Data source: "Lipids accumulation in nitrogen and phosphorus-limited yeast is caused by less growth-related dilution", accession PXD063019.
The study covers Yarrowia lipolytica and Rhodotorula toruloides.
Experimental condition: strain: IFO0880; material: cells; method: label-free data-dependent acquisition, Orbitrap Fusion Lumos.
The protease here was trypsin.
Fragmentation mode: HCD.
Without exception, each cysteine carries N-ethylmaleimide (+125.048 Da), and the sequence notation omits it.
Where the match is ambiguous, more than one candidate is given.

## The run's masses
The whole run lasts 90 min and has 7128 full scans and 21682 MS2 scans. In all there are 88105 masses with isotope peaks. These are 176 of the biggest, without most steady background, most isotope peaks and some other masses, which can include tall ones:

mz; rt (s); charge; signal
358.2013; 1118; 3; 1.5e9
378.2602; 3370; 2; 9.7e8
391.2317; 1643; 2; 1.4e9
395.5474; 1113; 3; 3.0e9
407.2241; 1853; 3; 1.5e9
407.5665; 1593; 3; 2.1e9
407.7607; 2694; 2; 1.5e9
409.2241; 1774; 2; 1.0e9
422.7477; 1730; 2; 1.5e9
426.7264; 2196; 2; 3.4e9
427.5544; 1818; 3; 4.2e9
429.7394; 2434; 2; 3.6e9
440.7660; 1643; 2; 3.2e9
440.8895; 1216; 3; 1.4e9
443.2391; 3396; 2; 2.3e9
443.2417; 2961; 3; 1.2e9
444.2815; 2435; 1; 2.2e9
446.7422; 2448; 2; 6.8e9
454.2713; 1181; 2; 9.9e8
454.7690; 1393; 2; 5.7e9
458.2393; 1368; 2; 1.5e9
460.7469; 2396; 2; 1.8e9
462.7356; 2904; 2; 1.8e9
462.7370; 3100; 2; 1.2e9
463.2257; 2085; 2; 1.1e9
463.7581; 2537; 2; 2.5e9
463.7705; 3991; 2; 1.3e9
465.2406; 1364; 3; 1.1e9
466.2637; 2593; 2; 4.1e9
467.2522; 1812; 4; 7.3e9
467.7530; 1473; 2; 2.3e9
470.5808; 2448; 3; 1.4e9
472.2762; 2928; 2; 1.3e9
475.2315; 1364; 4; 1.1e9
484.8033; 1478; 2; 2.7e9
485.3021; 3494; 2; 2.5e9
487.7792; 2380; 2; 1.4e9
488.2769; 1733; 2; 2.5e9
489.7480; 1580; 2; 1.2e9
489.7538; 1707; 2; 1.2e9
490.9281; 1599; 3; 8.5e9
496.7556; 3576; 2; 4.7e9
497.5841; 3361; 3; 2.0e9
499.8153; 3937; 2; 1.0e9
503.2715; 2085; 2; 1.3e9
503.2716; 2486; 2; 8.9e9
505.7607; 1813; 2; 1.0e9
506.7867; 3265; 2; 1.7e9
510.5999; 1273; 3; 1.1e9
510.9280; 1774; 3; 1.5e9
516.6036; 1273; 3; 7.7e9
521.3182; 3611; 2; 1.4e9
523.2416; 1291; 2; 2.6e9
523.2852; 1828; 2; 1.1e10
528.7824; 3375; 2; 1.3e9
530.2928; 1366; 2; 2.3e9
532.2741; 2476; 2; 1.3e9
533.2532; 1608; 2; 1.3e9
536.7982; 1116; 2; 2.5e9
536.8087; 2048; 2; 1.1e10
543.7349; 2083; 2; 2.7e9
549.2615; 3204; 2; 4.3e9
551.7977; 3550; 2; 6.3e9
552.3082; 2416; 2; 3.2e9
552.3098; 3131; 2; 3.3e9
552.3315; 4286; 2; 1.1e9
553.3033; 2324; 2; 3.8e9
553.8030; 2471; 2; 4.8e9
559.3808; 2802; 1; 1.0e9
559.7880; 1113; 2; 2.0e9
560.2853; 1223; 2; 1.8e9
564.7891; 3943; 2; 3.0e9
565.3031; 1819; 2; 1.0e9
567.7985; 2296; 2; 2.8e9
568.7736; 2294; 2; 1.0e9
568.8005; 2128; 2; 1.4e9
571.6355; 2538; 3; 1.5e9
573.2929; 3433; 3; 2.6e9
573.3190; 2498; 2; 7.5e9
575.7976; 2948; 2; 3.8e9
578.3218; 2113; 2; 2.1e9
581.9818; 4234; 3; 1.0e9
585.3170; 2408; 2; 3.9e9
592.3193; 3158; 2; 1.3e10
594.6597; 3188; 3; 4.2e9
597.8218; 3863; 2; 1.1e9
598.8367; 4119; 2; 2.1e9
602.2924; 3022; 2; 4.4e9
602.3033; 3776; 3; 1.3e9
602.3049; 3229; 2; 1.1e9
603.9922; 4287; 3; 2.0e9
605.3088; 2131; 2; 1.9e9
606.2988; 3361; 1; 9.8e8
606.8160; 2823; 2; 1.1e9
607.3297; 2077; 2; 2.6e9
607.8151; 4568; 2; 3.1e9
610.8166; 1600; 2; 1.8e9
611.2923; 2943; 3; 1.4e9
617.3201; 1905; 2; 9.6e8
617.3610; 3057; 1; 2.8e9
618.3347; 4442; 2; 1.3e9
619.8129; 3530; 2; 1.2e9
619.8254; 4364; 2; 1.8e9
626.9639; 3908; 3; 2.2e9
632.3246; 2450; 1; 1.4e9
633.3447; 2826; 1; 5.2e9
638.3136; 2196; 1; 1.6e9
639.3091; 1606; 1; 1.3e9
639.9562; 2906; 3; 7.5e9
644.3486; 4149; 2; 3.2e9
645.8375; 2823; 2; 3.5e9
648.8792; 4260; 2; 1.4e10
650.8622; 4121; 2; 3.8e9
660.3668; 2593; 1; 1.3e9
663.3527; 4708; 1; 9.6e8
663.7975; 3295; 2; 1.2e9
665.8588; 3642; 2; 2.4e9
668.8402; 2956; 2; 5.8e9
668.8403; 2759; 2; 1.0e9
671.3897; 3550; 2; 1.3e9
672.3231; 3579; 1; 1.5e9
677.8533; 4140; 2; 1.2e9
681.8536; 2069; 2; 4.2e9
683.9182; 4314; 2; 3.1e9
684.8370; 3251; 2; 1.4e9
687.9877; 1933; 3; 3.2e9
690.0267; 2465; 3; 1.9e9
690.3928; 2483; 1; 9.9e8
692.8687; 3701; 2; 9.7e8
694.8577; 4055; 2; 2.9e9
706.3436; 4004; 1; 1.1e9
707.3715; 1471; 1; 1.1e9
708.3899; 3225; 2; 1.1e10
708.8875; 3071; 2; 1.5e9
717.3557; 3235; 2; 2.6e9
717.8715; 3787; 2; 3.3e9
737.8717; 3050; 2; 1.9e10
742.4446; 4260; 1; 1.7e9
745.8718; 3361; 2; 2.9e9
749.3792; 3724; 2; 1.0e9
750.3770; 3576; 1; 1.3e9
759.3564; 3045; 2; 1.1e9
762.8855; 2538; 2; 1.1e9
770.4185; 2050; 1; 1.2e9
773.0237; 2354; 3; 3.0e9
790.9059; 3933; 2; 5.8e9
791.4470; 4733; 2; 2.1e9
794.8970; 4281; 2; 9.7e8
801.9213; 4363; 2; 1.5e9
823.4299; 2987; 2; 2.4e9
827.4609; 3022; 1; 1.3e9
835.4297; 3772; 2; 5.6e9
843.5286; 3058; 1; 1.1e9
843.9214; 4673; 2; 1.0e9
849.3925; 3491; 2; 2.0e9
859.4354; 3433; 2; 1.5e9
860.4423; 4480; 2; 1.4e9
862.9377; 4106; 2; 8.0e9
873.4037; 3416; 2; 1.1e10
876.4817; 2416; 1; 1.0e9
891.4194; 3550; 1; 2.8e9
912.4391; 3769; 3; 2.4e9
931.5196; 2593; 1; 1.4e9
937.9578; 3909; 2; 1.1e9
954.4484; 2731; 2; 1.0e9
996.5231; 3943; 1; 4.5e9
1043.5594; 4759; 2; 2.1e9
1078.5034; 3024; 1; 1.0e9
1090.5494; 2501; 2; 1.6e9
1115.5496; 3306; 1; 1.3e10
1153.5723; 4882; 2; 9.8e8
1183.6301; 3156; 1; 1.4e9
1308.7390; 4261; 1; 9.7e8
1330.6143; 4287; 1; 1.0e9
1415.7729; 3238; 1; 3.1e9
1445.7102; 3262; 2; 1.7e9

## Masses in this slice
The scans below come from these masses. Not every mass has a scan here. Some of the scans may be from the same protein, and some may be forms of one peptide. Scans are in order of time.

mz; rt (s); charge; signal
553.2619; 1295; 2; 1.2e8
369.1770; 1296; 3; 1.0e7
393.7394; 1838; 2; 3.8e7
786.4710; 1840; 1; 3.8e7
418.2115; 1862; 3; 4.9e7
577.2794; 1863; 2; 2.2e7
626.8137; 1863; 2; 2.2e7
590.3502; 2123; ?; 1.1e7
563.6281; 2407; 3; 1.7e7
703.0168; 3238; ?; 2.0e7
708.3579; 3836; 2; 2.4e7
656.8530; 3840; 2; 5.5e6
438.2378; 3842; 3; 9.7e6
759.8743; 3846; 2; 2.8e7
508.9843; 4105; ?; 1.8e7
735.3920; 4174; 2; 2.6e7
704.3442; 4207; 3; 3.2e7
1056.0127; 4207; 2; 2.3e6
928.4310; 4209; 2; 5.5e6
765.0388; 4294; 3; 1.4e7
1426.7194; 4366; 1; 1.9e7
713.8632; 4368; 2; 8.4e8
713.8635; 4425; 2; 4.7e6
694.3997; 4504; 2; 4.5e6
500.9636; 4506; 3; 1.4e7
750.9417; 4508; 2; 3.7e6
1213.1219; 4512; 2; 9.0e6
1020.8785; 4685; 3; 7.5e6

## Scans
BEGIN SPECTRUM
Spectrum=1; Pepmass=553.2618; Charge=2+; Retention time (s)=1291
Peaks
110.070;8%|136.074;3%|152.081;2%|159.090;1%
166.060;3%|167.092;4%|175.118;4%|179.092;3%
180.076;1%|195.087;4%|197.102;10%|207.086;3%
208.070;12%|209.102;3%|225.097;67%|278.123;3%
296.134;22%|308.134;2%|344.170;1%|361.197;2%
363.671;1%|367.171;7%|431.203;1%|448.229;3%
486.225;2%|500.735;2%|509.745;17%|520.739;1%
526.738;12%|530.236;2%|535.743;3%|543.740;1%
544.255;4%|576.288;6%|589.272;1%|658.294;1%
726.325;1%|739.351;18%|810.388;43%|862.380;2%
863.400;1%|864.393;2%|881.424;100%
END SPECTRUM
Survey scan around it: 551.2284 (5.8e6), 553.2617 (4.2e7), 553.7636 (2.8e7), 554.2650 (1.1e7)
Rank 1: SHAAYQSWR
Match probability: 0.99
Protein: Succinate semialdehyde dehydrogenase (AAT19DRAFT_16836, A0A2T0A4G9)
Identified fragments: 110.070 imm H | 136.074 imm Y | 159.090 imm W | 175.118 y1 | 197.102 a2 | 207.086 b2-H2O | 209.102 internal HA | 225.097 b2 | 278.123 b3-H2O | 296.134 b3 | 344.170 y2-NH3 | 361.197 y2 | 367.171 b4 | 431.203 y3-NH3 | 448.229 y3 | 500.735 y8-H2O++ | 509.745 y8++ | 530.236 b5 | 544.255 prec-H2O++ | 576.288 y4 | 658.294 b6 | 739.351 y5 | 810.388 y6 | 864.393 y7-NH3 | 881.424 y7

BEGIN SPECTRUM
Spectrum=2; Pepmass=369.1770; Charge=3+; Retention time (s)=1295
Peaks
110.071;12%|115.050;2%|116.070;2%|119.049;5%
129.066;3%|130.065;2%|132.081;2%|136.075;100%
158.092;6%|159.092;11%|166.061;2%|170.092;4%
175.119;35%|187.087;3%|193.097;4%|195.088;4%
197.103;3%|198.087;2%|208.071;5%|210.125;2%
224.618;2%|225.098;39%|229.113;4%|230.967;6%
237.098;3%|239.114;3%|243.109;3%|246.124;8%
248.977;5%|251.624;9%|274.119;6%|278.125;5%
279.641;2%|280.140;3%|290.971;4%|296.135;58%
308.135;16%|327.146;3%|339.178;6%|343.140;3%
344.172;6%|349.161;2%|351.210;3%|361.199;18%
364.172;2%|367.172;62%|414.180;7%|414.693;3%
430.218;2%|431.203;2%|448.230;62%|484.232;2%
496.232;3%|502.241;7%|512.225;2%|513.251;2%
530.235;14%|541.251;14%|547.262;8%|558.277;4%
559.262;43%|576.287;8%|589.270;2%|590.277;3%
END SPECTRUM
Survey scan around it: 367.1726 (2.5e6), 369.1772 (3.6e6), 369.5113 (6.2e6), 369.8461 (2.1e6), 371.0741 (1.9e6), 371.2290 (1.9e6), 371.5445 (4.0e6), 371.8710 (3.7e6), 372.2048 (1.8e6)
The same neutral mass as scan 1, in a different charge state and at about the same time. The peaks in common include that scan's b2, b3, b4, b5, y1, y2, y3 and y4.
Rank 1: SHAAYQSWR
Match probability: 0.99
Protein: Succinate semialdehyde dehydrogenase (AAT19DRAFT_16836, A0A2T0A4G9)
Identified fragments: 110.071 imm H | 136.075 imm Y | 158.092 y1-NH3 | 159.092 imm W | 175.119 y1 | 197.103 a2 | 224.618 y3++ | 225.098 b2 | 246.124 internal SW-CO | 274.119 internal SW | 278.125 b3-H2O | 279.641 y4-H2O++ | 280.140 internal HAA | 296.135 b3 | 339.178 a4 | 344.172 y2-NH3 | 349.161 b4-H2O | 361.199 y2 | 367.172 b4 | 430.218 y3-H2O | 431.203 y3-NH3 | 448.230 y3 | 502.241 a5 | 512.225 b5-H2O | 530.235 b5 | 558.277 y4-H2O | 559.262 y4-NH3 | 576.287 y4

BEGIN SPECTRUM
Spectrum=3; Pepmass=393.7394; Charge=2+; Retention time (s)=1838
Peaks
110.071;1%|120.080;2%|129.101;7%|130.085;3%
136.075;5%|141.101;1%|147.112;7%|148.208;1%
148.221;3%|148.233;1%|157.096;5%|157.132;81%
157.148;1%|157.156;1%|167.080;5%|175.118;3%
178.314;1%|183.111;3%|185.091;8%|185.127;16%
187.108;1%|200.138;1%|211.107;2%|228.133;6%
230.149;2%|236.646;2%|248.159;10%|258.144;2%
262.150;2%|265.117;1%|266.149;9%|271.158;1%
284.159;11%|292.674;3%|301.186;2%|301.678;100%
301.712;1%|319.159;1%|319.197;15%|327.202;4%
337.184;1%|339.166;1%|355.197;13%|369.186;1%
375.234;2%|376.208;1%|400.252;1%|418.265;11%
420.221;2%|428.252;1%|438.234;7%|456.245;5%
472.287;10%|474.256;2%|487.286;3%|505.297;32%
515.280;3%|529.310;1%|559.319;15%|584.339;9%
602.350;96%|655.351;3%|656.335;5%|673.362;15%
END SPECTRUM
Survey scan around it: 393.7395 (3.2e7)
Rank 1: ALPSVATK
Match probability: 0.99
Protein: phenylalanine--tRNA ligase (FGENESH: predicted gene_3.437, A0A0K3CC46)
Identified fragments: 129.101 y1-H2O | 130.085 y1-NH3 | 147.112 y1 | 157.096 internal PS-CO | 157.132 a2 | 167.080 internal PS-H2O | 185.091 internal PS | 185.127 b2 | 187.108 internal SV | 230.149 y2-H2O | 248.159 y2 | 258.144 internal SVA | 266.149 internal PSV-H2O | 284.159 internal PSV | 292.674 y6-H2O++ | 301.186 y3-H2O | 301.678 y6++ | 319.197 y3 | 355.197 internal PSVA | 400.252 y4-H2O | 418.265 y4 | 456.245 internal PSVAT | 487.286 y5-H2O | 505.297 y5 | 584.339 y6-H2O | 602.350 y6

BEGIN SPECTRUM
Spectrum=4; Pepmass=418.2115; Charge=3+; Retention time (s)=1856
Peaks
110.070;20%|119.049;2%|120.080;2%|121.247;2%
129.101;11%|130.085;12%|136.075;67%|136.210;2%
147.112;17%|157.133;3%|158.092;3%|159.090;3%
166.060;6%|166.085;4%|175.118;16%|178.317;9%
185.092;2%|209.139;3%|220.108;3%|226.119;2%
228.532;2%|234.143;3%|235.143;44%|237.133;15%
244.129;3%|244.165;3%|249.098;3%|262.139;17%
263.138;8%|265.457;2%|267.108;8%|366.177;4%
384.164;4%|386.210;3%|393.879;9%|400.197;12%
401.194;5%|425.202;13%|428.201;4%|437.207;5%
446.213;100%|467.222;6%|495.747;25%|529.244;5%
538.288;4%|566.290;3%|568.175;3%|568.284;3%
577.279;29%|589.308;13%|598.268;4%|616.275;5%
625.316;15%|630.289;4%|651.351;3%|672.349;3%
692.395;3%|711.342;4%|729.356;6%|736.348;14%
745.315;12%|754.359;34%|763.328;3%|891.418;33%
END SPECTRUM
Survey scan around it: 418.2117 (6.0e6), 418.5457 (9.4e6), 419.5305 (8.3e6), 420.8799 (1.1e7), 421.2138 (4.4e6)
Rank 1: VYVHESIYDK
Match probability: 0.99
Protein: Succinate semialdehyde dehydrogenase (AAT19DRAFT_16836, A0A2T0A4G9)
Identified fragments: 110.070 imm H | 129.101 y1-H2O | 130.085 y1-NH3 | 136.075 imm Y | 147.112 y1 | 209.139 internal VH-CO | 235.143 a2 | 237.133 internal VH | 244.129 y2-H2O | 249.098 internal HE-H2O | 262.139 y2 | 263.138 b2 | 267.108 internal HE | 366.177 internal VHE | 400.197 internal YVH | 425.202 y3 | 437.207 y7-H2O++ | 446.213 y7++ | 467.222 internal HESI | 495.747 y8++ | 538.288 y4 | 577.279 y9++ | 625.316 y5 | 736.348 y6-H2O | 754.359 y6 | 891.418 y7

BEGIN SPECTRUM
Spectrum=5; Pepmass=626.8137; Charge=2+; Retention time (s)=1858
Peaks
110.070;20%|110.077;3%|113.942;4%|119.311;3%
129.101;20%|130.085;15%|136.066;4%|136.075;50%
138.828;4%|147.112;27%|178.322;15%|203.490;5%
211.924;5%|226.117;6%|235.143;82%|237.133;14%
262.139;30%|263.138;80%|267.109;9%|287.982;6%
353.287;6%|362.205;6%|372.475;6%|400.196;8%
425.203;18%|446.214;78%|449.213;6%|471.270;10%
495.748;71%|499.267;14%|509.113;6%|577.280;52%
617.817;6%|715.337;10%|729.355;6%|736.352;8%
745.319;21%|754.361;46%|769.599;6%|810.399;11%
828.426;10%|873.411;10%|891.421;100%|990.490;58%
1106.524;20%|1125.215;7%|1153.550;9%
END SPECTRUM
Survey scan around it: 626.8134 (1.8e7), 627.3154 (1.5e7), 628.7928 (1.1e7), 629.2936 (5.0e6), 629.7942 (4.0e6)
The same neutral mass as scan 4, in a different charge state and at about the same time. Recurring here: that scan's y1, y2, y3, y6, y7, y7++, y8++ and y9++.
Rank 1: VYVHESIYDK
Match probability: 0.99
Protein: Succinate semialdehyde dehydrogenase (AAT19DRAFT_16836, A0A2T0A4G9)
Identified fragments: 110.070 imm H | 129.101 y1-H2O | 130.085 y1-NH3 | 136.075 imm Y | 147.112 y1 | 235.143 a2 | 237.133 internal VH | 262.139 y2 | 263.138 b2 | 267.109 internal HE | 362.205 b3 | 400.196 internal YVH | 425.203 y3 | 446.214 y7++ | 471.270 a4 | 495.748 y8++ | 499.267 b4 | 577.280 y9++ | 715.337 b6 | 736.352 y6-H2O | 754.361 y6 | 828.426 b7 | 873.411 y7-H2O | 891.421 y7 | 990.490 y8 | 1106.524 b9 | 1153.550 y9

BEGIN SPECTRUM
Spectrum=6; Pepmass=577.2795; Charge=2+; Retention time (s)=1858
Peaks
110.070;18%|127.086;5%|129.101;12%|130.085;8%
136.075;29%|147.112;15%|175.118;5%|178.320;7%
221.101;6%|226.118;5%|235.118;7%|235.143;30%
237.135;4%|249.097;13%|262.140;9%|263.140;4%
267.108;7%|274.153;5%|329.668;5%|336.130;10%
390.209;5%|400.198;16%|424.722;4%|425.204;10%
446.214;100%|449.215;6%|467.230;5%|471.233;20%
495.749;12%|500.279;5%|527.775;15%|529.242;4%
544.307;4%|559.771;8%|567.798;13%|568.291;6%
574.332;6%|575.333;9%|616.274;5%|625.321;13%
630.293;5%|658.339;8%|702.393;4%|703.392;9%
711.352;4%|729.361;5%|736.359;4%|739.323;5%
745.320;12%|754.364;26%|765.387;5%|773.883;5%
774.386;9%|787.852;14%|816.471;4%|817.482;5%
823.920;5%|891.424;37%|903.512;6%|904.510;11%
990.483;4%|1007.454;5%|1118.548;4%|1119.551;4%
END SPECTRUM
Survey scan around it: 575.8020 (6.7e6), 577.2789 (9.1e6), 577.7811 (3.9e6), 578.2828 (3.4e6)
Compared with scan 4, this peptide measures about 99.07 Da lighter. The two peak together, so the shorter may have broken off the longer in the ion source. Recurring here: scan 4's y1, y2, y3, y5, y6, y7, y7++ and y8++.
Rank 1: YVHESIYDK
Match probability: 0.99
Protein: Succinate semialdehyde dehydrogenase (AAT19DRAFT_16836, A0A2T0A4G9)
Identified fragments: 110.070 imm H | 129.101 y1-H2O | 130.085 y1-NH3 | 136.075 imm Y | 147.112 y1 | 235.143 a2 | 237.135 internal VH | 249.097 internal HE-H2O | 262.140 y2 | 263.140 b2 | 267.108 internal HE | 400.198 b3 | 425.204 y3 | 446.214 y7++ | 495.749 y8++ | 529.242 b4 | 616.274 b5 | 625.321 y5 | 711.352 b6-H2O | 729.361 b6 | 736.359 y6-H2O | 754.364 y6 | 891.424 y7 | 990.483 y8 | 1007.454 b8

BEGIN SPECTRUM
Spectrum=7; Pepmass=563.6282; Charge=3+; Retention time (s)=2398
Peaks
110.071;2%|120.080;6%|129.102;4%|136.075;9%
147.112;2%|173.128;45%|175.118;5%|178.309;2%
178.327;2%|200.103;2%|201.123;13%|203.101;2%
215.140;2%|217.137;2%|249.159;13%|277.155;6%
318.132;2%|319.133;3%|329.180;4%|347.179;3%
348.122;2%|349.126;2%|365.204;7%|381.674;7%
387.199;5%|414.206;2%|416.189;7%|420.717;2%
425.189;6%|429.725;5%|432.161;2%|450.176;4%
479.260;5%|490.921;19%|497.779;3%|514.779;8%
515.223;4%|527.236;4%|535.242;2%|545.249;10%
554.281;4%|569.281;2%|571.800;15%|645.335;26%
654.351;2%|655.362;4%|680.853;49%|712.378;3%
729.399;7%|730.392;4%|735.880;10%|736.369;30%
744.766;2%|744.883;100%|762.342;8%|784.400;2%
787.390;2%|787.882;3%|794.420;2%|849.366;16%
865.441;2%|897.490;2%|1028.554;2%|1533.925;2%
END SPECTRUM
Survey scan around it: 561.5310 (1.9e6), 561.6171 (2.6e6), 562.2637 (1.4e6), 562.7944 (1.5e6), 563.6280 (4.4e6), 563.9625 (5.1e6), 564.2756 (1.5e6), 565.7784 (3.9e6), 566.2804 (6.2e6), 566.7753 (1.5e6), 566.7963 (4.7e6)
Rank 1: TVQAFNAVEPAETRR
Match probability: 0.99
Protein: BY PROTMAP: gi|472587257|gb|EMS24756.1| ABC transporter [Rhodosporidium toruloides NP11] gi|647401184|emb|CDR47255.1| RHTO0S14e01134g1_1 [Rhodosporidium toruloides] (FGENESH: predicted gene_2.547, A0A0K3CA36)
Identified fragments: 120.080 imm F | 173.128 a2 | 175.118 y1 | 200.103 internal QA | 201.123 b2 | 329.180 b3 | 365.204 y6++ | 387.199 internal ETR | 420.717 y7-H2O++ | 429.725 y7++ | 479.260 y8++ | 514.779 y9++ | 571.800 y10++ | 645.335 y11++ | 680.853 y12++ | 712.378 y6-NH3 | 729.399 y6 | 735.880 y13-H2O++ | 736.369 y13-NH3++ | 744.883 y13++ | 794.420 y14++ | 1028.554 y9

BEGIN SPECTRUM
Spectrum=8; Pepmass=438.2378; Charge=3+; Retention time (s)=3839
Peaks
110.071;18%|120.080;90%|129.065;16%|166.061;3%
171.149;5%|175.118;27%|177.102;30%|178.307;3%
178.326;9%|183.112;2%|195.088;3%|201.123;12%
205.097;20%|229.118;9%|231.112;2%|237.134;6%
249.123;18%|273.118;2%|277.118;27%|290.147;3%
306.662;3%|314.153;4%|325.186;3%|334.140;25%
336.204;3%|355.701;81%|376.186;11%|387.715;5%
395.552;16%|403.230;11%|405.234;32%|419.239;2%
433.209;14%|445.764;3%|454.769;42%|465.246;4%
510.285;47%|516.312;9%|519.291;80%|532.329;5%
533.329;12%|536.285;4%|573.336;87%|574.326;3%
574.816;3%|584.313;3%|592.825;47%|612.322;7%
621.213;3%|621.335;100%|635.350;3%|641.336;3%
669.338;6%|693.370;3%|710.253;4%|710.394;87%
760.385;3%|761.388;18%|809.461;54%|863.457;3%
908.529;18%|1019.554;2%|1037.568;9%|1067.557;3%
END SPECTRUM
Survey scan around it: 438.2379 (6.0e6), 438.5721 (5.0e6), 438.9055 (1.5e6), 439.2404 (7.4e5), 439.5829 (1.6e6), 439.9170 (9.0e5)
Rank 1: AGFEVVHGLLDR
Match probability: 0.99
Protein: phenylalanine--tRNA ligase (FGENESH: predicted gene_3.437, A0A0K3CC46)
Identified fragments: 110.071 imm H | 120.080 imm F | 129.065 b2 | 175.118 y1 | 177.102 internal GF-CO | 195.088 internal HG | 201.123 internal EV-CO | 205.097 internal GF | 229.118 internal EV | 237.134 internal VH | 249.123 internal FE-CO | 273.118 y2-NH3 | 277.118 internal FE | 290.147 y2 | 334.140 internal GFE | 336.204 internal VVH | 355.701 y6++ | 376.186 internal FEV | 395.552 y10+++ | 403.230 y3 | 405.234 y7++ | 433.209 internal GFEV | 445.764 y8-H2O++ | 454.769 y8++ | 465.246 internal EVVH | 510.285 y9-H2O++ | 516.312 y4 | 519.291 y9++ | 573.336 y5 | 584.313 y10-NH3++ | 592.825 y10++ | 621.335 y11++ | 693.370 y6-NH3 | 710.394 y6 | 809.461 y7 | 908.529 y8 | 1019.554 y9-H2O | 1037.568 y9

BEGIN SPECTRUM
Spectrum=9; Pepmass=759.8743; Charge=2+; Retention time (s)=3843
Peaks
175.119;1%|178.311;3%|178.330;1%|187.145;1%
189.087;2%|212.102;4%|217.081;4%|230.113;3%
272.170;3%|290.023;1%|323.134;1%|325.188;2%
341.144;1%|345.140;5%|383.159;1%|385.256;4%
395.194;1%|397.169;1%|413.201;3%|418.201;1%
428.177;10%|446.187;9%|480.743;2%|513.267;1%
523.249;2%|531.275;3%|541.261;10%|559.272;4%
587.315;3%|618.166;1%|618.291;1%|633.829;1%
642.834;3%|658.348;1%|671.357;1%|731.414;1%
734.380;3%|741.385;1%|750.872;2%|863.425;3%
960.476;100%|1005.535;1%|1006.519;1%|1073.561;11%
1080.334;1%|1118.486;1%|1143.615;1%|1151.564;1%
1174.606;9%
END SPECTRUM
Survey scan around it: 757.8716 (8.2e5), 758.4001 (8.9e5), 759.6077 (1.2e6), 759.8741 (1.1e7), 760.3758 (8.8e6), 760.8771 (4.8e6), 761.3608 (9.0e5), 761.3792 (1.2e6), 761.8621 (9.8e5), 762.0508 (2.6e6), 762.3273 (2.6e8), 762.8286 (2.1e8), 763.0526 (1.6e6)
Rank 1: SEQTLPEFSDLPR
Match probability: 0.99
Protein: DNA replication complex GINS protein PSF2 (Rt10032_c18g6019, A0A511KNP5)
Identified fragments: 175.119 y1 | 189.087 a2 | 212.102 internal QT-H2O | 217.081 b2 | 230.113 internal QT | 272.170 y2 | 345.140 b3 | 385.256 y3 | 413.201 internal SDLP | 428.177 b4-H2O | 446.187 b4 | 480.743 y8++ | 531.275 a5 | 541.261 b5-H2O | 559.272 b5 | 587.315 y5 | 642.834 y11-H2O++ | 734.380 y6 | 750.872 prec-H2O++ | 863.425 y7 | 960.476 y8 | 1073.561 y9 | 1174.606 y10

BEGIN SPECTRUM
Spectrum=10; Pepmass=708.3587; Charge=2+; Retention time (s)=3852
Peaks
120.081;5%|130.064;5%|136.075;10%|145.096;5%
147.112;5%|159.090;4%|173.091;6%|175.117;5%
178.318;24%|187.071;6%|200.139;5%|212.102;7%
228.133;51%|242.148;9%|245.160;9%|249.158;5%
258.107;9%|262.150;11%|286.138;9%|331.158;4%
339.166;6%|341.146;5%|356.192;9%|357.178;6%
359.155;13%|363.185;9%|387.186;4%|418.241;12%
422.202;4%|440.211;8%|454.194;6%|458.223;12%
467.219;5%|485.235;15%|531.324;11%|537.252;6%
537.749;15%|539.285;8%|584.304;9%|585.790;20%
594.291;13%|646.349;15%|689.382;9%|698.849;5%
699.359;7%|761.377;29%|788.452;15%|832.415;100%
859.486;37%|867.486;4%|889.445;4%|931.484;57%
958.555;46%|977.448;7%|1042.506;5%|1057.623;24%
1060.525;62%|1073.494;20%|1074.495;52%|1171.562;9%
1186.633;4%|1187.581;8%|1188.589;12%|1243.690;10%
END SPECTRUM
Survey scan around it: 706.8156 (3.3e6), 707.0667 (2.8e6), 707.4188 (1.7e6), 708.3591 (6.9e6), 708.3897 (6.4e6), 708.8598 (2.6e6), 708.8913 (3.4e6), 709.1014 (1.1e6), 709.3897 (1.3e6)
Rank 1: GGLQEVADDLGVSR
Match probability: 0.99
Protein: poly(A)-specific ribonuclease (Rt10032_c07g3189, A0A511KFN5)
Identified fragments: 175.117 y1 | 187.071 internal AD | 200.139 a3 | 228.133 b3 | 242.148 internal LQ | 258.107 internal QE | 262.150 y2 | 286.138 internal VAD | 339.166 b4-NH3 | 356.192 b4 | 357.178 internal QEV | 418.241 y4 | 467.219 b5-H2O | 485.235 b5 | 531.324 y5 | 584.304 b6 | 585.790 y11-H2O++ | 646.349 y6 | 699.359 prec-H2O++ | 761.377 y7 | 832.415 y8 | 931.484 y9 | 1042.506 y10-H2O | 1060.525 y10 | 1171.562 y11-NH3 | 1188.589 y11
Probable second peptide in the scan: ATGEVVAVNVISEK, charge 2, m/z 708.39; its peaks: 147.112 y1 | 173.091 b2 | 359.155 b4 | 363.185 y3 | 458.223 b5 | 689.382 y6 | 788.452 y7 | 859.486 y8 | 958.555 y9 | 1057.623 y10 | 1243.690 y12

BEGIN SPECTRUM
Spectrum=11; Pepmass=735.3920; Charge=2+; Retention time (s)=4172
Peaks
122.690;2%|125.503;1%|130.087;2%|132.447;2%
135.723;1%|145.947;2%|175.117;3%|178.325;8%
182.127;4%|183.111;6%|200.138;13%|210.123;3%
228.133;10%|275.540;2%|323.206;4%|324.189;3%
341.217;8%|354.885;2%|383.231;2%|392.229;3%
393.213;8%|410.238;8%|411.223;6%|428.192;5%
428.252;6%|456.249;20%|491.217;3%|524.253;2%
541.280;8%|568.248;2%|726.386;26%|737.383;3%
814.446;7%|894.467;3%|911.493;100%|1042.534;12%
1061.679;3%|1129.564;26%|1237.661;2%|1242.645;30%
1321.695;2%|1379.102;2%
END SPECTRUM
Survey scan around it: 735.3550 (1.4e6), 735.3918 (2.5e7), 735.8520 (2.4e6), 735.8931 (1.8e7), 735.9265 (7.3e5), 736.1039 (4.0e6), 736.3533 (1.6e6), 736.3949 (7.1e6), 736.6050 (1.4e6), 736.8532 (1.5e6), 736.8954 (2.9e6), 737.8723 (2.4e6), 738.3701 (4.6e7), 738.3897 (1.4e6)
Rank 1: QVLSMPPIINSDR
Match probability: 0.99
Protein: phenylalanine--tRNA ligase (FGENESH: predicted gene_3.437, A0A0K3CC46)
Identified fragments: 175.117 y1 | 200.138 a2 | 210.123 b2-H2O | 228.133 b2 | 323.206 b3-H2O | 324.189 b3-NH3 | 341.217 b3 | 410.238 b4-H2O | 411.223 b4-NH3 | 428.252 b4 | 456.249 y8++ | 491.217 y4 | 541.280 b5-H2O | 726.386 prec-H2O++ | 814.446 y7 | 894.467 y8-NH3 | 911.493 y8 | 1042.534 y9 | 1129.564 y10 | 1242.645 y11

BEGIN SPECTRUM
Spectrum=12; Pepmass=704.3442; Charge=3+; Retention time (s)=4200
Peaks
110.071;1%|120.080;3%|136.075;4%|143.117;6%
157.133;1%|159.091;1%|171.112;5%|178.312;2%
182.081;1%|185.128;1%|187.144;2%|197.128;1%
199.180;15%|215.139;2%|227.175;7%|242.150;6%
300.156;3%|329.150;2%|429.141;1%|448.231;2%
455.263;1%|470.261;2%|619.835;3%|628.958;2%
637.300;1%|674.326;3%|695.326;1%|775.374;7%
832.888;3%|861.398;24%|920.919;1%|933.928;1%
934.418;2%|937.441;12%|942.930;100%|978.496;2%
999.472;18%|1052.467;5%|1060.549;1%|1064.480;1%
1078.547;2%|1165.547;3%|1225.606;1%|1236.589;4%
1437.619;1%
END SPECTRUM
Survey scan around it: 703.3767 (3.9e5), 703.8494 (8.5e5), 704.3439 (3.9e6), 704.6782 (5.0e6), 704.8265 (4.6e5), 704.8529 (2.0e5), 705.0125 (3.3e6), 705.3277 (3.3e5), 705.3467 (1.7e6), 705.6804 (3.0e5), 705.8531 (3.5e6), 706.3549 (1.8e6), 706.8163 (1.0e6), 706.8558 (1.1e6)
Rank 1: ILYGDENIRDFTPESWR
Match probability: 0.90
Protein: BY PROTMAP: gi|472587257|gb|EMS24756.1| ABC transporter [Rhodosporidium toruloides NP11] gi|647401184|emb|CDR47255.1| RHTO0S14e01134g1_1 [Rhodosporidium toruloides] (FGENESH: predicted gene_2.547, A0A0K3CA36)
Identified fragments: 120.080 imm F | 136.075 imm Y | 159.091 imm W | 199.180 a2 | 227.175 b2 | 329.150 y5-NH3++ | 448.231 y3 | 628.958 y15+++ | 674.326 y5 | 775.374 y6 | 832.888 y13++ | 861.398 y14++ | 933.928 y15-H2O++ | 934.418 y15-NH3++ | 942.930 y15++ | 999.472 y16++

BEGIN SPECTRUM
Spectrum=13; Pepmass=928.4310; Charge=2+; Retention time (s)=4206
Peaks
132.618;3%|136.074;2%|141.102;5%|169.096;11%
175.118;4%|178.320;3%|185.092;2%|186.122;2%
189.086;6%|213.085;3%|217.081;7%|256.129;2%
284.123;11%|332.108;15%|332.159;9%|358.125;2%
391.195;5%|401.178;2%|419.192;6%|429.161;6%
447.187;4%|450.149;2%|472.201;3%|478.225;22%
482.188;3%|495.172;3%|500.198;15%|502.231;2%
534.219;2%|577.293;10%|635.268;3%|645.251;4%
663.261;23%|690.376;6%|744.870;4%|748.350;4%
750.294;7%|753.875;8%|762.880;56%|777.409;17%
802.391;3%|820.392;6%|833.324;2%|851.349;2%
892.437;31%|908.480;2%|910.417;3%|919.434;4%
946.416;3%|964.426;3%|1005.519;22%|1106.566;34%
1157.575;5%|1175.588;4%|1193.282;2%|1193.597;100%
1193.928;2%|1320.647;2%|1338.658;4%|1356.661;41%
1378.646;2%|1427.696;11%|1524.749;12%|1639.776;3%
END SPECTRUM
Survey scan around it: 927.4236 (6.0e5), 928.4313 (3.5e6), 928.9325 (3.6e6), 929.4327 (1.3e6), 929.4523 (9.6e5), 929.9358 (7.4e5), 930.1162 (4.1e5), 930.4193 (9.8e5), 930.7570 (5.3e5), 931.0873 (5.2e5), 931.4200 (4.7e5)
Rank 1: SEDPAYSTLDSLVSSER
Match probability: 0.99
Protein: Mannosyltransferase (FGENESH: predicted gene_15.192, A0A0K3CRE4)
Identified fragments: 136.074 imm Y | 141.102 internal PA-CO | 169.096 internal PA | 175.118 y1 | 185.092 internal DP-CO | 189.086 a2 | 213.085 internal DP | 217.081 b2 | 284.123 internal DPA | 332.108 b3 | 332.159 internal PAY | 391.195 y3 | 419.192 internal PAYS | 429.161 b4 | 447.187 internal DPAY | 472.201 a5 | 478.225 y4 | 482.188 b5-H2O | 500.198 b5 | 577.293 y5 | 635.268 a6 | 645.251 b6-H2O | 663.261 b6 | 690.376 y6 | 750.294 b7 | 753.875 y14-H2O++ | 762.880 y14++ | 777.409 y7 | 820.392 y15++ | 833.324 b8-H2O | 892.437 y8 | 946.416 b9-H2O | 964.426 b9 | 1005.519 y9 | 1106.566 y10 | 1175.588 y11-H2O | 1193.597 y11 | 1338.658 y12-H2O | 1356.661 y12 | 1378.646 b13 | 1427.696 y13 | 1524.749 y14 | 1639.776 y15

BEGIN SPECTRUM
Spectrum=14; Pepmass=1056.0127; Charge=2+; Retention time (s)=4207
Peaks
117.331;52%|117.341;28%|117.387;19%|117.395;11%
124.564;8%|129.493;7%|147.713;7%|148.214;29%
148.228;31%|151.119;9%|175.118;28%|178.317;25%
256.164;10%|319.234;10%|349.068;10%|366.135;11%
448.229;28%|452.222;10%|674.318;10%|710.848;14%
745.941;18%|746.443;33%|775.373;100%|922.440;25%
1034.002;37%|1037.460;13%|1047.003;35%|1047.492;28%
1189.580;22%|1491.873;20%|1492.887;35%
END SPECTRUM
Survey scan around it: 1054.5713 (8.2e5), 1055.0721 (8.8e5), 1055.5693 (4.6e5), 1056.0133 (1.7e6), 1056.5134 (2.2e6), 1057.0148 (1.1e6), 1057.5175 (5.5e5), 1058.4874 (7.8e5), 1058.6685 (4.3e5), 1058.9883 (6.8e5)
The same neutral mass as scan 12, in a different charge state and at about the same time. Shared peaks include scan 12's y3, y5 and y6.
Rank 1: ILYGDENIRDFTPESWR
Match probability: 0.90
Protein: BY PROTMAP: gi|472587257|gb|EMS24756.1| ABC transporter [Rhodosporidium toruloides NP11] gi|647401184|emb|CDR47255.1| RHTO0S14e01134g1_1 [Rhodosporidium toruloides] (FGENESH: predicted gene_2.547, A0A0K3CA36)
Identified fragments: 175.118 y1 | 448.229 y3 | 674.318 y5 | 710.848 y11++ | 775.373 y6 | 922.440 y7 | 1037.460 y8 | 1047.003 prec-H2O++ | 1047.492 prec-NH3++ | 1189.580 b10

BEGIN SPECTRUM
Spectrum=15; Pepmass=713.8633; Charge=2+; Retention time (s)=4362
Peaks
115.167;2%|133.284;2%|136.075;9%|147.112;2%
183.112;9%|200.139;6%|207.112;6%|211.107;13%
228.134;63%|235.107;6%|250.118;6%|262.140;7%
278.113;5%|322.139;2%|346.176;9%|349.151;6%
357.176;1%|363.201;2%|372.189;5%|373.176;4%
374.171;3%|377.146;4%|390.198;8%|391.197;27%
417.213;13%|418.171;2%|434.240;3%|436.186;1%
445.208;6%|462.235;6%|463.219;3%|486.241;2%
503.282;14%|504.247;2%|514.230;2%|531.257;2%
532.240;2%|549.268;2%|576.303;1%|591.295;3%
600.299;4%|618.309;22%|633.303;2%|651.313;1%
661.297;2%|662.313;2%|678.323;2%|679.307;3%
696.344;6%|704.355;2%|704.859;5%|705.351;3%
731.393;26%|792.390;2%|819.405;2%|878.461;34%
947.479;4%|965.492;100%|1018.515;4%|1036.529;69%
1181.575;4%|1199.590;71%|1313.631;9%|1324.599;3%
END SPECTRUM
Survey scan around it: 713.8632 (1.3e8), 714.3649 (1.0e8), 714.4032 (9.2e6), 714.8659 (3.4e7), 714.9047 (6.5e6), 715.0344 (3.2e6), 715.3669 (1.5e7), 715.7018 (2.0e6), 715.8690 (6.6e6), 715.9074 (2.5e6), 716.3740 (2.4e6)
Rank 1: LNYASFIDLQDK
Match probability: 0.99
Protein: phenylalanine--tRNA ligase (FGENESH: predicted gene_3.437, A0A0K3CC46)
Identified fragments: 136.075 imm Y | 147.112 y1 | 200.139 a2 | 207.112 internal YA-CO | 211.107 b2-NH3 | 228.134 b2 | 235.107 internal YA | 250.118 internal NY-CO | 262.140 y2 | 278.113 internal NY | 322.139 internal YAS | 349.151 internal NYA | 357.176 internal DLQ | 363.201 a3 | 372.189 y3-H2O | 374.171 b3-NH3 | 390.198 y3 | 391.197 b3 | 434.240 a4 | 445.208 b4-NH3 | 462.235 b4 | 463.219 internal SFID | 503.282 y4 | 531.257 b5-H2O | 532.240 b5-NH3 | 549.268 b5 | 591.295 y10-H2O++ | 600.299 y10++ | 618.309 y5 | 678.323 b6-H2O | 679.307 b6-NH3 | 704.859 prec-H2O++ | 705.351 prec-NH3++ | 731.393 y6 | 792.390 b7-NH3 | 878.461 y7 | 947.479 y8-H2O | 965.492 y8 | 1018.515 y9-H2O | 1036.529 y9 | 1181.575 y10-H2O | 1199.590 y10 | 1313.631 y11

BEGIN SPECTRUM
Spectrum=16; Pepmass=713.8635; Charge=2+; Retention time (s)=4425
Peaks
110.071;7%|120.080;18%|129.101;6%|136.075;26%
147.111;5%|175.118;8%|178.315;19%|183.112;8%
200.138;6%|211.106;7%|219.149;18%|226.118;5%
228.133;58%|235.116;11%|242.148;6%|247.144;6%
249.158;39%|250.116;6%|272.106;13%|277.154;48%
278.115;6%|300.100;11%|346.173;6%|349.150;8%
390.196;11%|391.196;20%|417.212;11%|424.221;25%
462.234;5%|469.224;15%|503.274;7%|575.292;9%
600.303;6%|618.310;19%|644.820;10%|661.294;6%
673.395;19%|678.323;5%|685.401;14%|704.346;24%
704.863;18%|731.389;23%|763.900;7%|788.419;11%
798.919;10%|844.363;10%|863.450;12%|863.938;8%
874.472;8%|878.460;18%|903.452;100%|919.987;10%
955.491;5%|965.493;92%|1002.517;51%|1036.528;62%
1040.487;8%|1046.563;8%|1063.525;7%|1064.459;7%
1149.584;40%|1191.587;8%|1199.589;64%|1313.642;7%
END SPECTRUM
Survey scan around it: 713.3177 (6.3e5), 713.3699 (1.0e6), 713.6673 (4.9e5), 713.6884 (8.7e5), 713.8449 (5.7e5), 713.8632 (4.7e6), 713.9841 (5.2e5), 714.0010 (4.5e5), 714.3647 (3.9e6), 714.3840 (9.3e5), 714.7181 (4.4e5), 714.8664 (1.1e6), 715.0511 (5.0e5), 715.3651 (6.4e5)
The same precursor as scan 15. Recurring here: scan 15's y5, y6, y7, y8, y9, y10, y10++ and y11.
Rank 1: LNYASFIDLQDK
Match probability: 0.99
Protein: phenylalanine--tRNA ligase (FGENESH: predicted gene_3.437, A0A0K3CC46)
Identified fragments: 120.080 imm F | 129.101 y1-H2O | 136.075 imm Y | 147.111 y1 | 200.138 a2 | 211.106 b2-NH3 | 228.133 b2 | 242.148 internal LQ | 349.150 internal NYA | 390.196 y3 | 391.196 b3 | 462.234 b4 | 503.274 y4 | 600.303 y10++ | 618.310 y5 | 678.323 b6-H2O | 704.863 prec-H2O++ | 731.389 y6 | 878.460 y7 | 965.493 y8 | 1036.528 y9 | 1199.589 y10 | 1313.642 y11

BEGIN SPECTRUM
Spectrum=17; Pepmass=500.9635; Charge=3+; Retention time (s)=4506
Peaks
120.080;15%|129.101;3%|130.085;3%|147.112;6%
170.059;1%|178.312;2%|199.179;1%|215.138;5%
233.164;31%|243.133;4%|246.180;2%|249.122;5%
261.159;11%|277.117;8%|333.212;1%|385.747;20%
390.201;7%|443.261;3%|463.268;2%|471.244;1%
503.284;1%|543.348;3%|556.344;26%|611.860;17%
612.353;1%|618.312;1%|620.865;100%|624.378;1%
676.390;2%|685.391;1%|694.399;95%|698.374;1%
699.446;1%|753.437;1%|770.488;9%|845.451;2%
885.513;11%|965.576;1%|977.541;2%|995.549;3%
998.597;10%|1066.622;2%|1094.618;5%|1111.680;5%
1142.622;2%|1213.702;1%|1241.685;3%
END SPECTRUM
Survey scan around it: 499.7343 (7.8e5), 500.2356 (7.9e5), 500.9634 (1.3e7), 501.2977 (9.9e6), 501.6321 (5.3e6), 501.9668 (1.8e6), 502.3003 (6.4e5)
Rank 1: IFELLDARPLSVK
Match probability: 0.99
Protein: BY PROTMAP: gi|472587257|gb|EMS24756.1| ABC transporter [Rhodosporidium toruloides NP11] gi|647401184|emb|CDR47255.1| RHTO0S14e01134g1_1 [Rhodosporidium toruloides] (FGENESH: predicted gene_2.547, A0A0K3CA36)
Identified fragments: 120.080 imm F | 129.101 y1-H2O | 130.085 y1-NH3 | 147.112 y1 | 215.138 y4-NH3++ | 233.164 a2 | 243.133 internal EL | 246.180 y2 | 249.122 internal FE-CO | 261.159 b2 | 277.117 internal FE | 333.212 y3 | 385.747 y7++ | 390.201 b3 | 443.261 y8++ | 463.268 y12+++ | 471.244 internal ELLD | 503.284 b4 | 543.348 y5 | 556.344 y10++ | 611.860 y11-H2O++ | 612.353 y11-NH3++ | 620.865 y11++ | 685.391 y12-H2O++ | 694.399 y12++ | 699.446 y6 | 770.488 y7 | 885.513 y8 | 998.597 y9 | 1111.680 y10

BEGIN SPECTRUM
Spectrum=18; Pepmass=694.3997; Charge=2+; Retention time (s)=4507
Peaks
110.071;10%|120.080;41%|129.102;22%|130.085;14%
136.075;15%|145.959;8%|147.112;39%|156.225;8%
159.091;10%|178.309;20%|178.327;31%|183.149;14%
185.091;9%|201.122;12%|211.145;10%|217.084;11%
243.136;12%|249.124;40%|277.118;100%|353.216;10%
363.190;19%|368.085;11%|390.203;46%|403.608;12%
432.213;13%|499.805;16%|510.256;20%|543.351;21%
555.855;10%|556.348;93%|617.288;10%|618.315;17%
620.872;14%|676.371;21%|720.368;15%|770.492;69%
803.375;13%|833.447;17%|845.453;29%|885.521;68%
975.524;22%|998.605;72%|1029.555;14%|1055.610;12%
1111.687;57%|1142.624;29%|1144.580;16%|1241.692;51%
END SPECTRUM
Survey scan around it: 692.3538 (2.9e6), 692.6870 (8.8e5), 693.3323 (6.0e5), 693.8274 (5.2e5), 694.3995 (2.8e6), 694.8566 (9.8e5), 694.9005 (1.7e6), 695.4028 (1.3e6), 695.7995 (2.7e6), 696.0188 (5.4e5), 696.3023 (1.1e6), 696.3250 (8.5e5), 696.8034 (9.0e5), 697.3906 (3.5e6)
Relative to scan 17, the neutral mass is about 113.08 Da lighter. The two peak together, so the shorter may have broken off the longer in the ion source. Shared peaks include that scan's y1, y5, y7, y8, y9, y10, y10++ and y11++. Moved by the same mass: that scan's b3 to 277.118 (b2 here), b4 to 390.203 (b3 here).
Rank 1: FELLDARPLSVK
Match probability: 0.99
Protein: BY PROTMAP: gi|472587257|gb|EMS24756.1| ABC transporter [Rhodosporidium toruloides NP11] gi|647401184|emb|CDR47255.1| RHTO0S14e01134g1_1 [Rhodosporidium toruloides] (FGENESH: predicted gene_2.547, A0A0K3CA36)
Identified fragments: 120.080 imm F | 129.102 y1-H2O | 130.085 y1-NH3 | 147.112 y1 | 183.149 internal PL-CO | 201.122 internal LS | 211.145 internal PL | 243.136 internal EL | 249.124 a2 | 277.118 b2 | 390.203 b3 | 499.805 y9++ | 543.351 y5 | 556.348 y10++ | 618.315 b5 | 620.872 y11++ | 770.492 y7 | 845.453 b7 | 885.521 y8 | 998.605 y9 | 1111.687 y10 | 1142.624 b10 | 1241.692 b11

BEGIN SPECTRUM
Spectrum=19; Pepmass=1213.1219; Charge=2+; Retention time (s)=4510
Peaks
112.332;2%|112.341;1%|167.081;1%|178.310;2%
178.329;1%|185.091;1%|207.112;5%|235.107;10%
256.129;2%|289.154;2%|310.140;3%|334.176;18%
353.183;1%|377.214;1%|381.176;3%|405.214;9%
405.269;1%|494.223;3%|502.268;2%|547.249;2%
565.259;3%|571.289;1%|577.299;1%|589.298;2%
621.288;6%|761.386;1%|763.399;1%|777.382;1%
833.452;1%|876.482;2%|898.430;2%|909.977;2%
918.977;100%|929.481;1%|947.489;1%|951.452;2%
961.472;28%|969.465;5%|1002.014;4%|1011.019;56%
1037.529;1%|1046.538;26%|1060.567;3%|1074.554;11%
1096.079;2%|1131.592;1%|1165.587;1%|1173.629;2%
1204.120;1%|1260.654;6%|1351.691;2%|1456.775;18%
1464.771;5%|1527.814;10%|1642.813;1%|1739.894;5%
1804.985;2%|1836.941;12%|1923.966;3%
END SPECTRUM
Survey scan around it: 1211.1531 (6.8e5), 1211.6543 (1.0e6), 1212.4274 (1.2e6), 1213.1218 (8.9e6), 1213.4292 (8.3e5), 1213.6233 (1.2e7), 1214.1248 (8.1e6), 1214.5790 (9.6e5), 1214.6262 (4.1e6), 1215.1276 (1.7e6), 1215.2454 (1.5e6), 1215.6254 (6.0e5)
Rank 1: SFVAPSPPDAPVSVLPSRPPASSY
Match probability: 0.99
Protein: Transmembrane protein (FGENESH: predicted gene_6.529, A0A0K3CKL0)
Identified fragments: 167.081 internal PS-H2O | 185.091 internal PS | 207.112 a2 | 235.107 b2 | 256.129 internal APS | 310.140 internal PPD | 334.176 b3 | 353.183 internal APSP | 381.176 internal PPDA | 405.214 b4 | 494.223 internal PSPPD | 502.268 b5 | 565.259 internal PSPPDA | 571.289 b6-H2O | 577.299 internal PPDAPV | 589.298 b6 | 621.288 y6 | 777.382 y7 | 898.430 b9 | 909.977 y18-H2O++ | 918.977 y18++ | 951.452 b10-H2O | 961.472 y9 | 969.465 b10 | 1002.014 y20-H2O++ | 1011.019 y20++ | 1037.529 y21-H2O++ | 1046.538 y21++ | 1074.554 y10 | 1096.079 y22++ | 1165.587 b12 | 1173.629 y11 | 1204.120 prec-H2O++ | 1260.654 y12 | 1351.691 b14 | 1456.775 y14 | 1464.771 b15 | 1527.814 y15 | 1739.894 y17 | 1836.941 y18 | 1923.966 y19

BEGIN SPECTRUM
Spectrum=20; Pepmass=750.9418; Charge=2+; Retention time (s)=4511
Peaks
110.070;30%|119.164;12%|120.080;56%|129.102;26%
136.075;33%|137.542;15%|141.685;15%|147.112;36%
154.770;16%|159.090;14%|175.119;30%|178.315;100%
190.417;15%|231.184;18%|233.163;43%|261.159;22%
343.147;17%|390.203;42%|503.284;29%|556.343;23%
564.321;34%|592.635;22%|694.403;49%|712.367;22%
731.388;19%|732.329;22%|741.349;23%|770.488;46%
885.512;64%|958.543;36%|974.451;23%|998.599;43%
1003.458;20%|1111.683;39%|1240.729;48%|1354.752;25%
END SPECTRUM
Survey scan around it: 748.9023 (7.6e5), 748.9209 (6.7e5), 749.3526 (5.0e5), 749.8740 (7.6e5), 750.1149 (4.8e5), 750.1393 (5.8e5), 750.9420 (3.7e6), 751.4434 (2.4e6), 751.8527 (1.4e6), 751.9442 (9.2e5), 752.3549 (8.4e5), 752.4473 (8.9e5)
The same neutral mass as scan 17, in a different charge state and at about the same time. The peaks in common include scan 17's b4, y1, y7, y8, y9, y10, y10++ and y12++.
Rank 1: IFELLDARPLSVK
Match probability: 0.99
Protein: BY PROTMAP: gi|472587257|gb|EMS24756.1| ABC transporter [Rhodosporidium toruloides NP11] gi|647401184|emb|CDR47255.1| RHTO0S14e01134g1_1 [Rhodosporidium toruloides] (FGENESH: predicted gene_2.547, A0A0K3CA36)
Identified fragments: 120.080 imm F | 129.102 y1-H2O | 147.112 y1 | 233.163 a2 | 261.159 b2 | 390.203 b3 | 503.284 b4 | 556.343 y10++ | 694.403 y12++ | 731.388 b6 | 770.488 y7 | 885.512 y8 | 958.543 b8 | 998.599 y9 | 1111.683 y10 | 1240.729 y11 | 1354.752 b12

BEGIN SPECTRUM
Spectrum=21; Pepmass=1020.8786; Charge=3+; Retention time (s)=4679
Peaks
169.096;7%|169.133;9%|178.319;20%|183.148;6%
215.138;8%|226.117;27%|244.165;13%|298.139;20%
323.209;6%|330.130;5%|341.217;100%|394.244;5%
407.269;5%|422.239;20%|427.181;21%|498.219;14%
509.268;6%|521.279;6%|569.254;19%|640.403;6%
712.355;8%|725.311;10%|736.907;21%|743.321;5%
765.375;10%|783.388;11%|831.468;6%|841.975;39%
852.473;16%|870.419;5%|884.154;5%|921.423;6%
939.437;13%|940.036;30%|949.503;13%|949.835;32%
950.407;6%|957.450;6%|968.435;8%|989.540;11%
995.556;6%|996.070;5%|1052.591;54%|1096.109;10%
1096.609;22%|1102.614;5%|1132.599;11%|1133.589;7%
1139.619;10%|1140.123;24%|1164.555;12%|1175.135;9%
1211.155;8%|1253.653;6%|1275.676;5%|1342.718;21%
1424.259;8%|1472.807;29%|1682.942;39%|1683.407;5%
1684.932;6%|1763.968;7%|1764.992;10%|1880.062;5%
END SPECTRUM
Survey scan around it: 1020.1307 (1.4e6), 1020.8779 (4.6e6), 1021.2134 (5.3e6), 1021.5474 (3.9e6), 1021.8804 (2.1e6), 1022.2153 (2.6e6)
Rank 1: LTPAEEAASSPQPVPLPSSVLHPDSLVPPK
Match probability: 0.90
Protein: Transmembrane protein (FGENESH: predicted gene_6.529, A0A0K3CKL0)
Identified fragments: 169.096 internal PA | 215.138 b2 | 226.117 internal PQ | 244.165 y2 | 298.139 internal PAE | 323.209 y3-H2O | 330.130 internal AEE | 341.217 y3 | 422.239 internal PQPV | 427.181 internal PAEE | 498.219 internal PAEEA | 569.254 internal PAEEAA | 640.403 y6 | 712.355 b7 | 736.907 y14++ | 765.375 b8-H2O | 783.388 b8 | 841.975 y16++ | 852.473 y8 | 870.419 b9 | 939.437 b10-H2O | 940.036 y18++ | 949.503 y28+++ | 949.835 y28+++ 13C | 957.450 b10 | 989.540 y9 | 995.556 y19-NH3++ | 1052.591 y20++ | 1096.109 y21++ | 1096.609 y21++ 13C | 1102.614 y10 | 1139.619 y22++ | 1140.123 y22++ 13C | 1164.555 b12-H2O | 1175.135 y23++ | 1472.807 y14 | 1682.942 y16 | 1764.992 y17-NH3

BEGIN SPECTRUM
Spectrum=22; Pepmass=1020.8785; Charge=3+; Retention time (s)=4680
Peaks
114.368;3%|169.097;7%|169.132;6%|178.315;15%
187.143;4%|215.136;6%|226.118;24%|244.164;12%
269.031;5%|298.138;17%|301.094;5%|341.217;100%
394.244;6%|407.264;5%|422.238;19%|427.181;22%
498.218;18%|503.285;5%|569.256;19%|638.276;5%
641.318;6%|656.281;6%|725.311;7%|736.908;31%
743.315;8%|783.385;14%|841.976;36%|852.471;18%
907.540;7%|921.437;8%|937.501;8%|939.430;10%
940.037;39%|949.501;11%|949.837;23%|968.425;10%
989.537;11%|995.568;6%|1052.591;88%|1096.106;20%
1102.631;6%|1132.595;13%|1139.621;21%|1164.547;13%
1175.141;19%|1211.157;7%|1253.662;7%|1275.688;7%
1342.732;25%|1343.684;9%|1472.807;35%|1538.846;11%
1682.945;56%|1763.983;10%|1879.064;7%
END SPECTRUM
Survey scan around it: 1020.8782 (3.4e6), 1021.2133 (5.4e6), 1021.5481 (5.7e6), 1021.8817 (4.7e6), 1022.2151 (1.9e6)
The same precursor as scan 21 and at about the same time. Recurring here: that scan's y16, y16++, y18++, y20++, y21++, y22++, y23++ and y28+++.
Rank 1: LTPAEEAASSPQPVPLPSSVLHPDSLVPPK
Match probability: 0.90
Protein: Transmembrane protein (FGENESH: predicted gene_6.529, A0A0K3CKL0)
Identified fragments: 169.097 internal PA | 187.143 a2 | 215.136 b2 | 226.118 internal PQ | 244.164 y2 | 298.138 internal PAE | 341.217 y3 | 407.264 internal PVPL | 422.238 internal PQPV | 427.181 internal PAEE | 498.218 internal PAEEA | 569.256 internal PAEEAA | 641.318 b6 | 736.908 y14++ | 783.385 b8 | 841.976 y16++ | 940.037 y18++ | 949.501 y28+++ | 949.837 y28+++ 13C | 989.537 y9 | 1052.591 y20++ | 1096.106 y21++ | 1102.631 y10 | 1139.621 y22++ | 1164.547 b12-H2O | 1175.141 y23++ | 1472.807 y14 | 1682.945 y16 | 1879.064 y18

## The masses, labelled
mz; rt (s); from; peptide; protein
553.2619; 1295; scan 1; SHAAYQSWR; Succinate semialdehyde dehydrogenase (A0A2T0A4G9)
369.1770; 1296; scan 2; SHAAYQSWR; Succinate semialdehyde dehydrogenase (A0A2T0A4G9)
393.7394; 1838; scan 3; ALPSVATK; phenylalanine--tRNA ligase (A0A0K3CC46)
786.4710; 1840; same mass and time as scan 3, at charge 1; ALPSVATK; phenylalanine--tRNA ligase (A0A0K3CC46)
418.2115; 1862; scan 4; VYVHESIYDK; Succinate semialdehyde dehydrogenase (A0A2T0A4G9)
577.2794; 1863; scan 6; YVHESIYDK; Succinate semialdehyde dehydrogenase (A0A2T0A4G9)
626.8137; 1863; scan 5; VYVHESIYDK; Succinate semialdehyde dehydrogenase (A0A2T0A4G9)
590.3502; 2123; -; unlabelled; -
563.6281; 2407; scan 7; TVQAFNAVEPAETRR; BY PROTMAP: gi|472587257|gb|EMS24756.1| ABC transporter [Rhodosporidium toruloides NP11] gi|647401184|emb|CDR47255.1| RHTO0S14e01134g1_1 [Rhodosporidium toruloides] (A0A0K3CA36)
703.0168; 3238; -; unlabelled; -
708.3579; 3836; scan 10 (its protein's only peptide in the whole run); GGLQEVADDLGVSR; poly(A)-specific ribonuclease (A0A511KFN5) (rests on one peptide)
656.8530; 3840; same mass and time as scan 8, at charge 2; AGFEVVHGLLDR; phenylalanine--tRNA ligase (A0A0K3CC46)
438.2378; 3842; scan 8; AGFEVVHGLLDR; phenylalanine--tRNA ligase (A0A0K3CC46)
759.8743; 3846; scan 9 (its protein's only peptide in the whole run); SEQTLPEFSDLPR; DNA replication complex GINS protein PSF2 (A0A511KNP5) (rests on one peptide)
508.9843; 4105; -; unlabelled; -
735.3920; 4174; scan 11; QVLSMPPIINSDR; phenylalanine--tRNA ligase (A0A0K3CC46)
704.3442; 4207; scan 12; ILYGDENIRDFTPESWR; BY PROTMAP: gi|472587257|gb|EMS24756.1| ABC transporter [Rhodosporidium toruloides NP11] gi|647401184|emb|CDR47255.1| RHTO0S14e01134g1_1 [Rhodosporidium toruloides] (A0A0K3CA36)
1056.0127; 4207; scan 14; ILYGDENIRDFTPESWR; BY PROTMAP: gi|472587257|gb|EMS24756.1| ABC transporter [Rhodosporidium toruloides NP11] gi|647401184|emb|CDR47255.1| RHTO0S14e01134g1_1 [Rhodosporidium toruloides] (A0A0K3CA36)
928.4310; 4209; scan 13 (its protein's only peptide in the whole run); SEDPAYSTLDSLVSSER; Mannosyltransferase (A0A0K3CRE4) (rests on one peptide)
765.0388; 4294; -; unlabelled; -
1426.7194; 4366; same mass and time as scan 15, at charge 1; LNYASFIDLQDK; phenylalanine--tRNA ligase (A0A0K3CC46)
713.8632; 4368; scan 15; LNYASFIDLQDK; phenylalanine--tRNA ligase (A0A0K3CC46)
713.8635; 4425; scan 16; LNYASFIDLQDK; phenylalanine--tRNA ligase (A0A0K3CC46)
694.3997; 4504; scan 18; FELLDARPLSVK; BY PROTMAP: gi|472587257|gb|EMS24756.1| ABC transporter [Rhodosporidium toruloides NP11] gi|647401184|emb|CDR47255.1| RHTO0S14e01134g1_1 [Rhodosporidium toruloides] (A0A0K3CA36)
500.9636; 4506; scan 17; IFELLDARPLSVK; BY PROTMAP: gi|472587257|gb|EMS24756.1| ABC transporter [Rhodosporidium toruloides NP11] gi|647401184|emb|CDR47255.1| RHTO0S14e01134g1_1 [Rhodosporidium toruloides] (A0A0K3CA36)
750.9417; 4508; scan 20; IFELLDARPLSVK; BY PROTMAP: gi|472587257|gb|EMS24756.1| ABC transporter [Rhodosporidium toruloides NP11] gi|647401184|emb|CDR47255.1| RHTO0S14e01134g1_1 [Rhodosporidium toruloides] (A0A0K3CA36)
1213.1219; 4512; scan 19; SFVAPSPPDAPVSVLPSRPPASSY; Transmembrane protein (A0A0K3CKL0)
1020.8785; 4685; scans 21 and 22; LTPAEEAASSPQPVPLPSSVLHPDSLVPPK; Transmembrane protein (A0A0K3CKL0)

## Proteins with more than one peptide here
- Scans 1, 2, 4, 5 and 6: 3 peptides of Succinate semialdehyde dehydrogenase (AAT19DRAFT_16836, A0A2T0A4G9). These scans cover residues 37-45 and 282-291 of its 472 residues.
- Scans 3, 8, 11, 15 and 16: 4 peptides of phenylalanine--tRNA ligase (FGENESH: predicted gene_3.437, A0A0K3CC46). These scans cover residues 570-581, 666-678, 965-976 and 1086-1093 of its 1136 residues.
- Scans 7, 12, 14, 17, 18 and 20: 4 peptides of BY PROTMAP: gi|472587257|gb|EMS24756.1| ABC transporter [Rhodosporidium toruloides NP11] gi|647401184|emb|CDR47255.1| RHTO0S14e01134g1_1 [Rhodosporidium toruloides] (FGENESH: predicted gene_2.547, A0A0K3CA36). These scans cover residues 368-382, 471-483 and 558-574 of its 757 residues.
- Scans 19, 21 and 22: 2 peptides of Transmembrane protein (FGENESH: predicted gene_6.529, A0A0K3CKL0). These scans cover residues 93-122 and 129-152 of its 319 residues.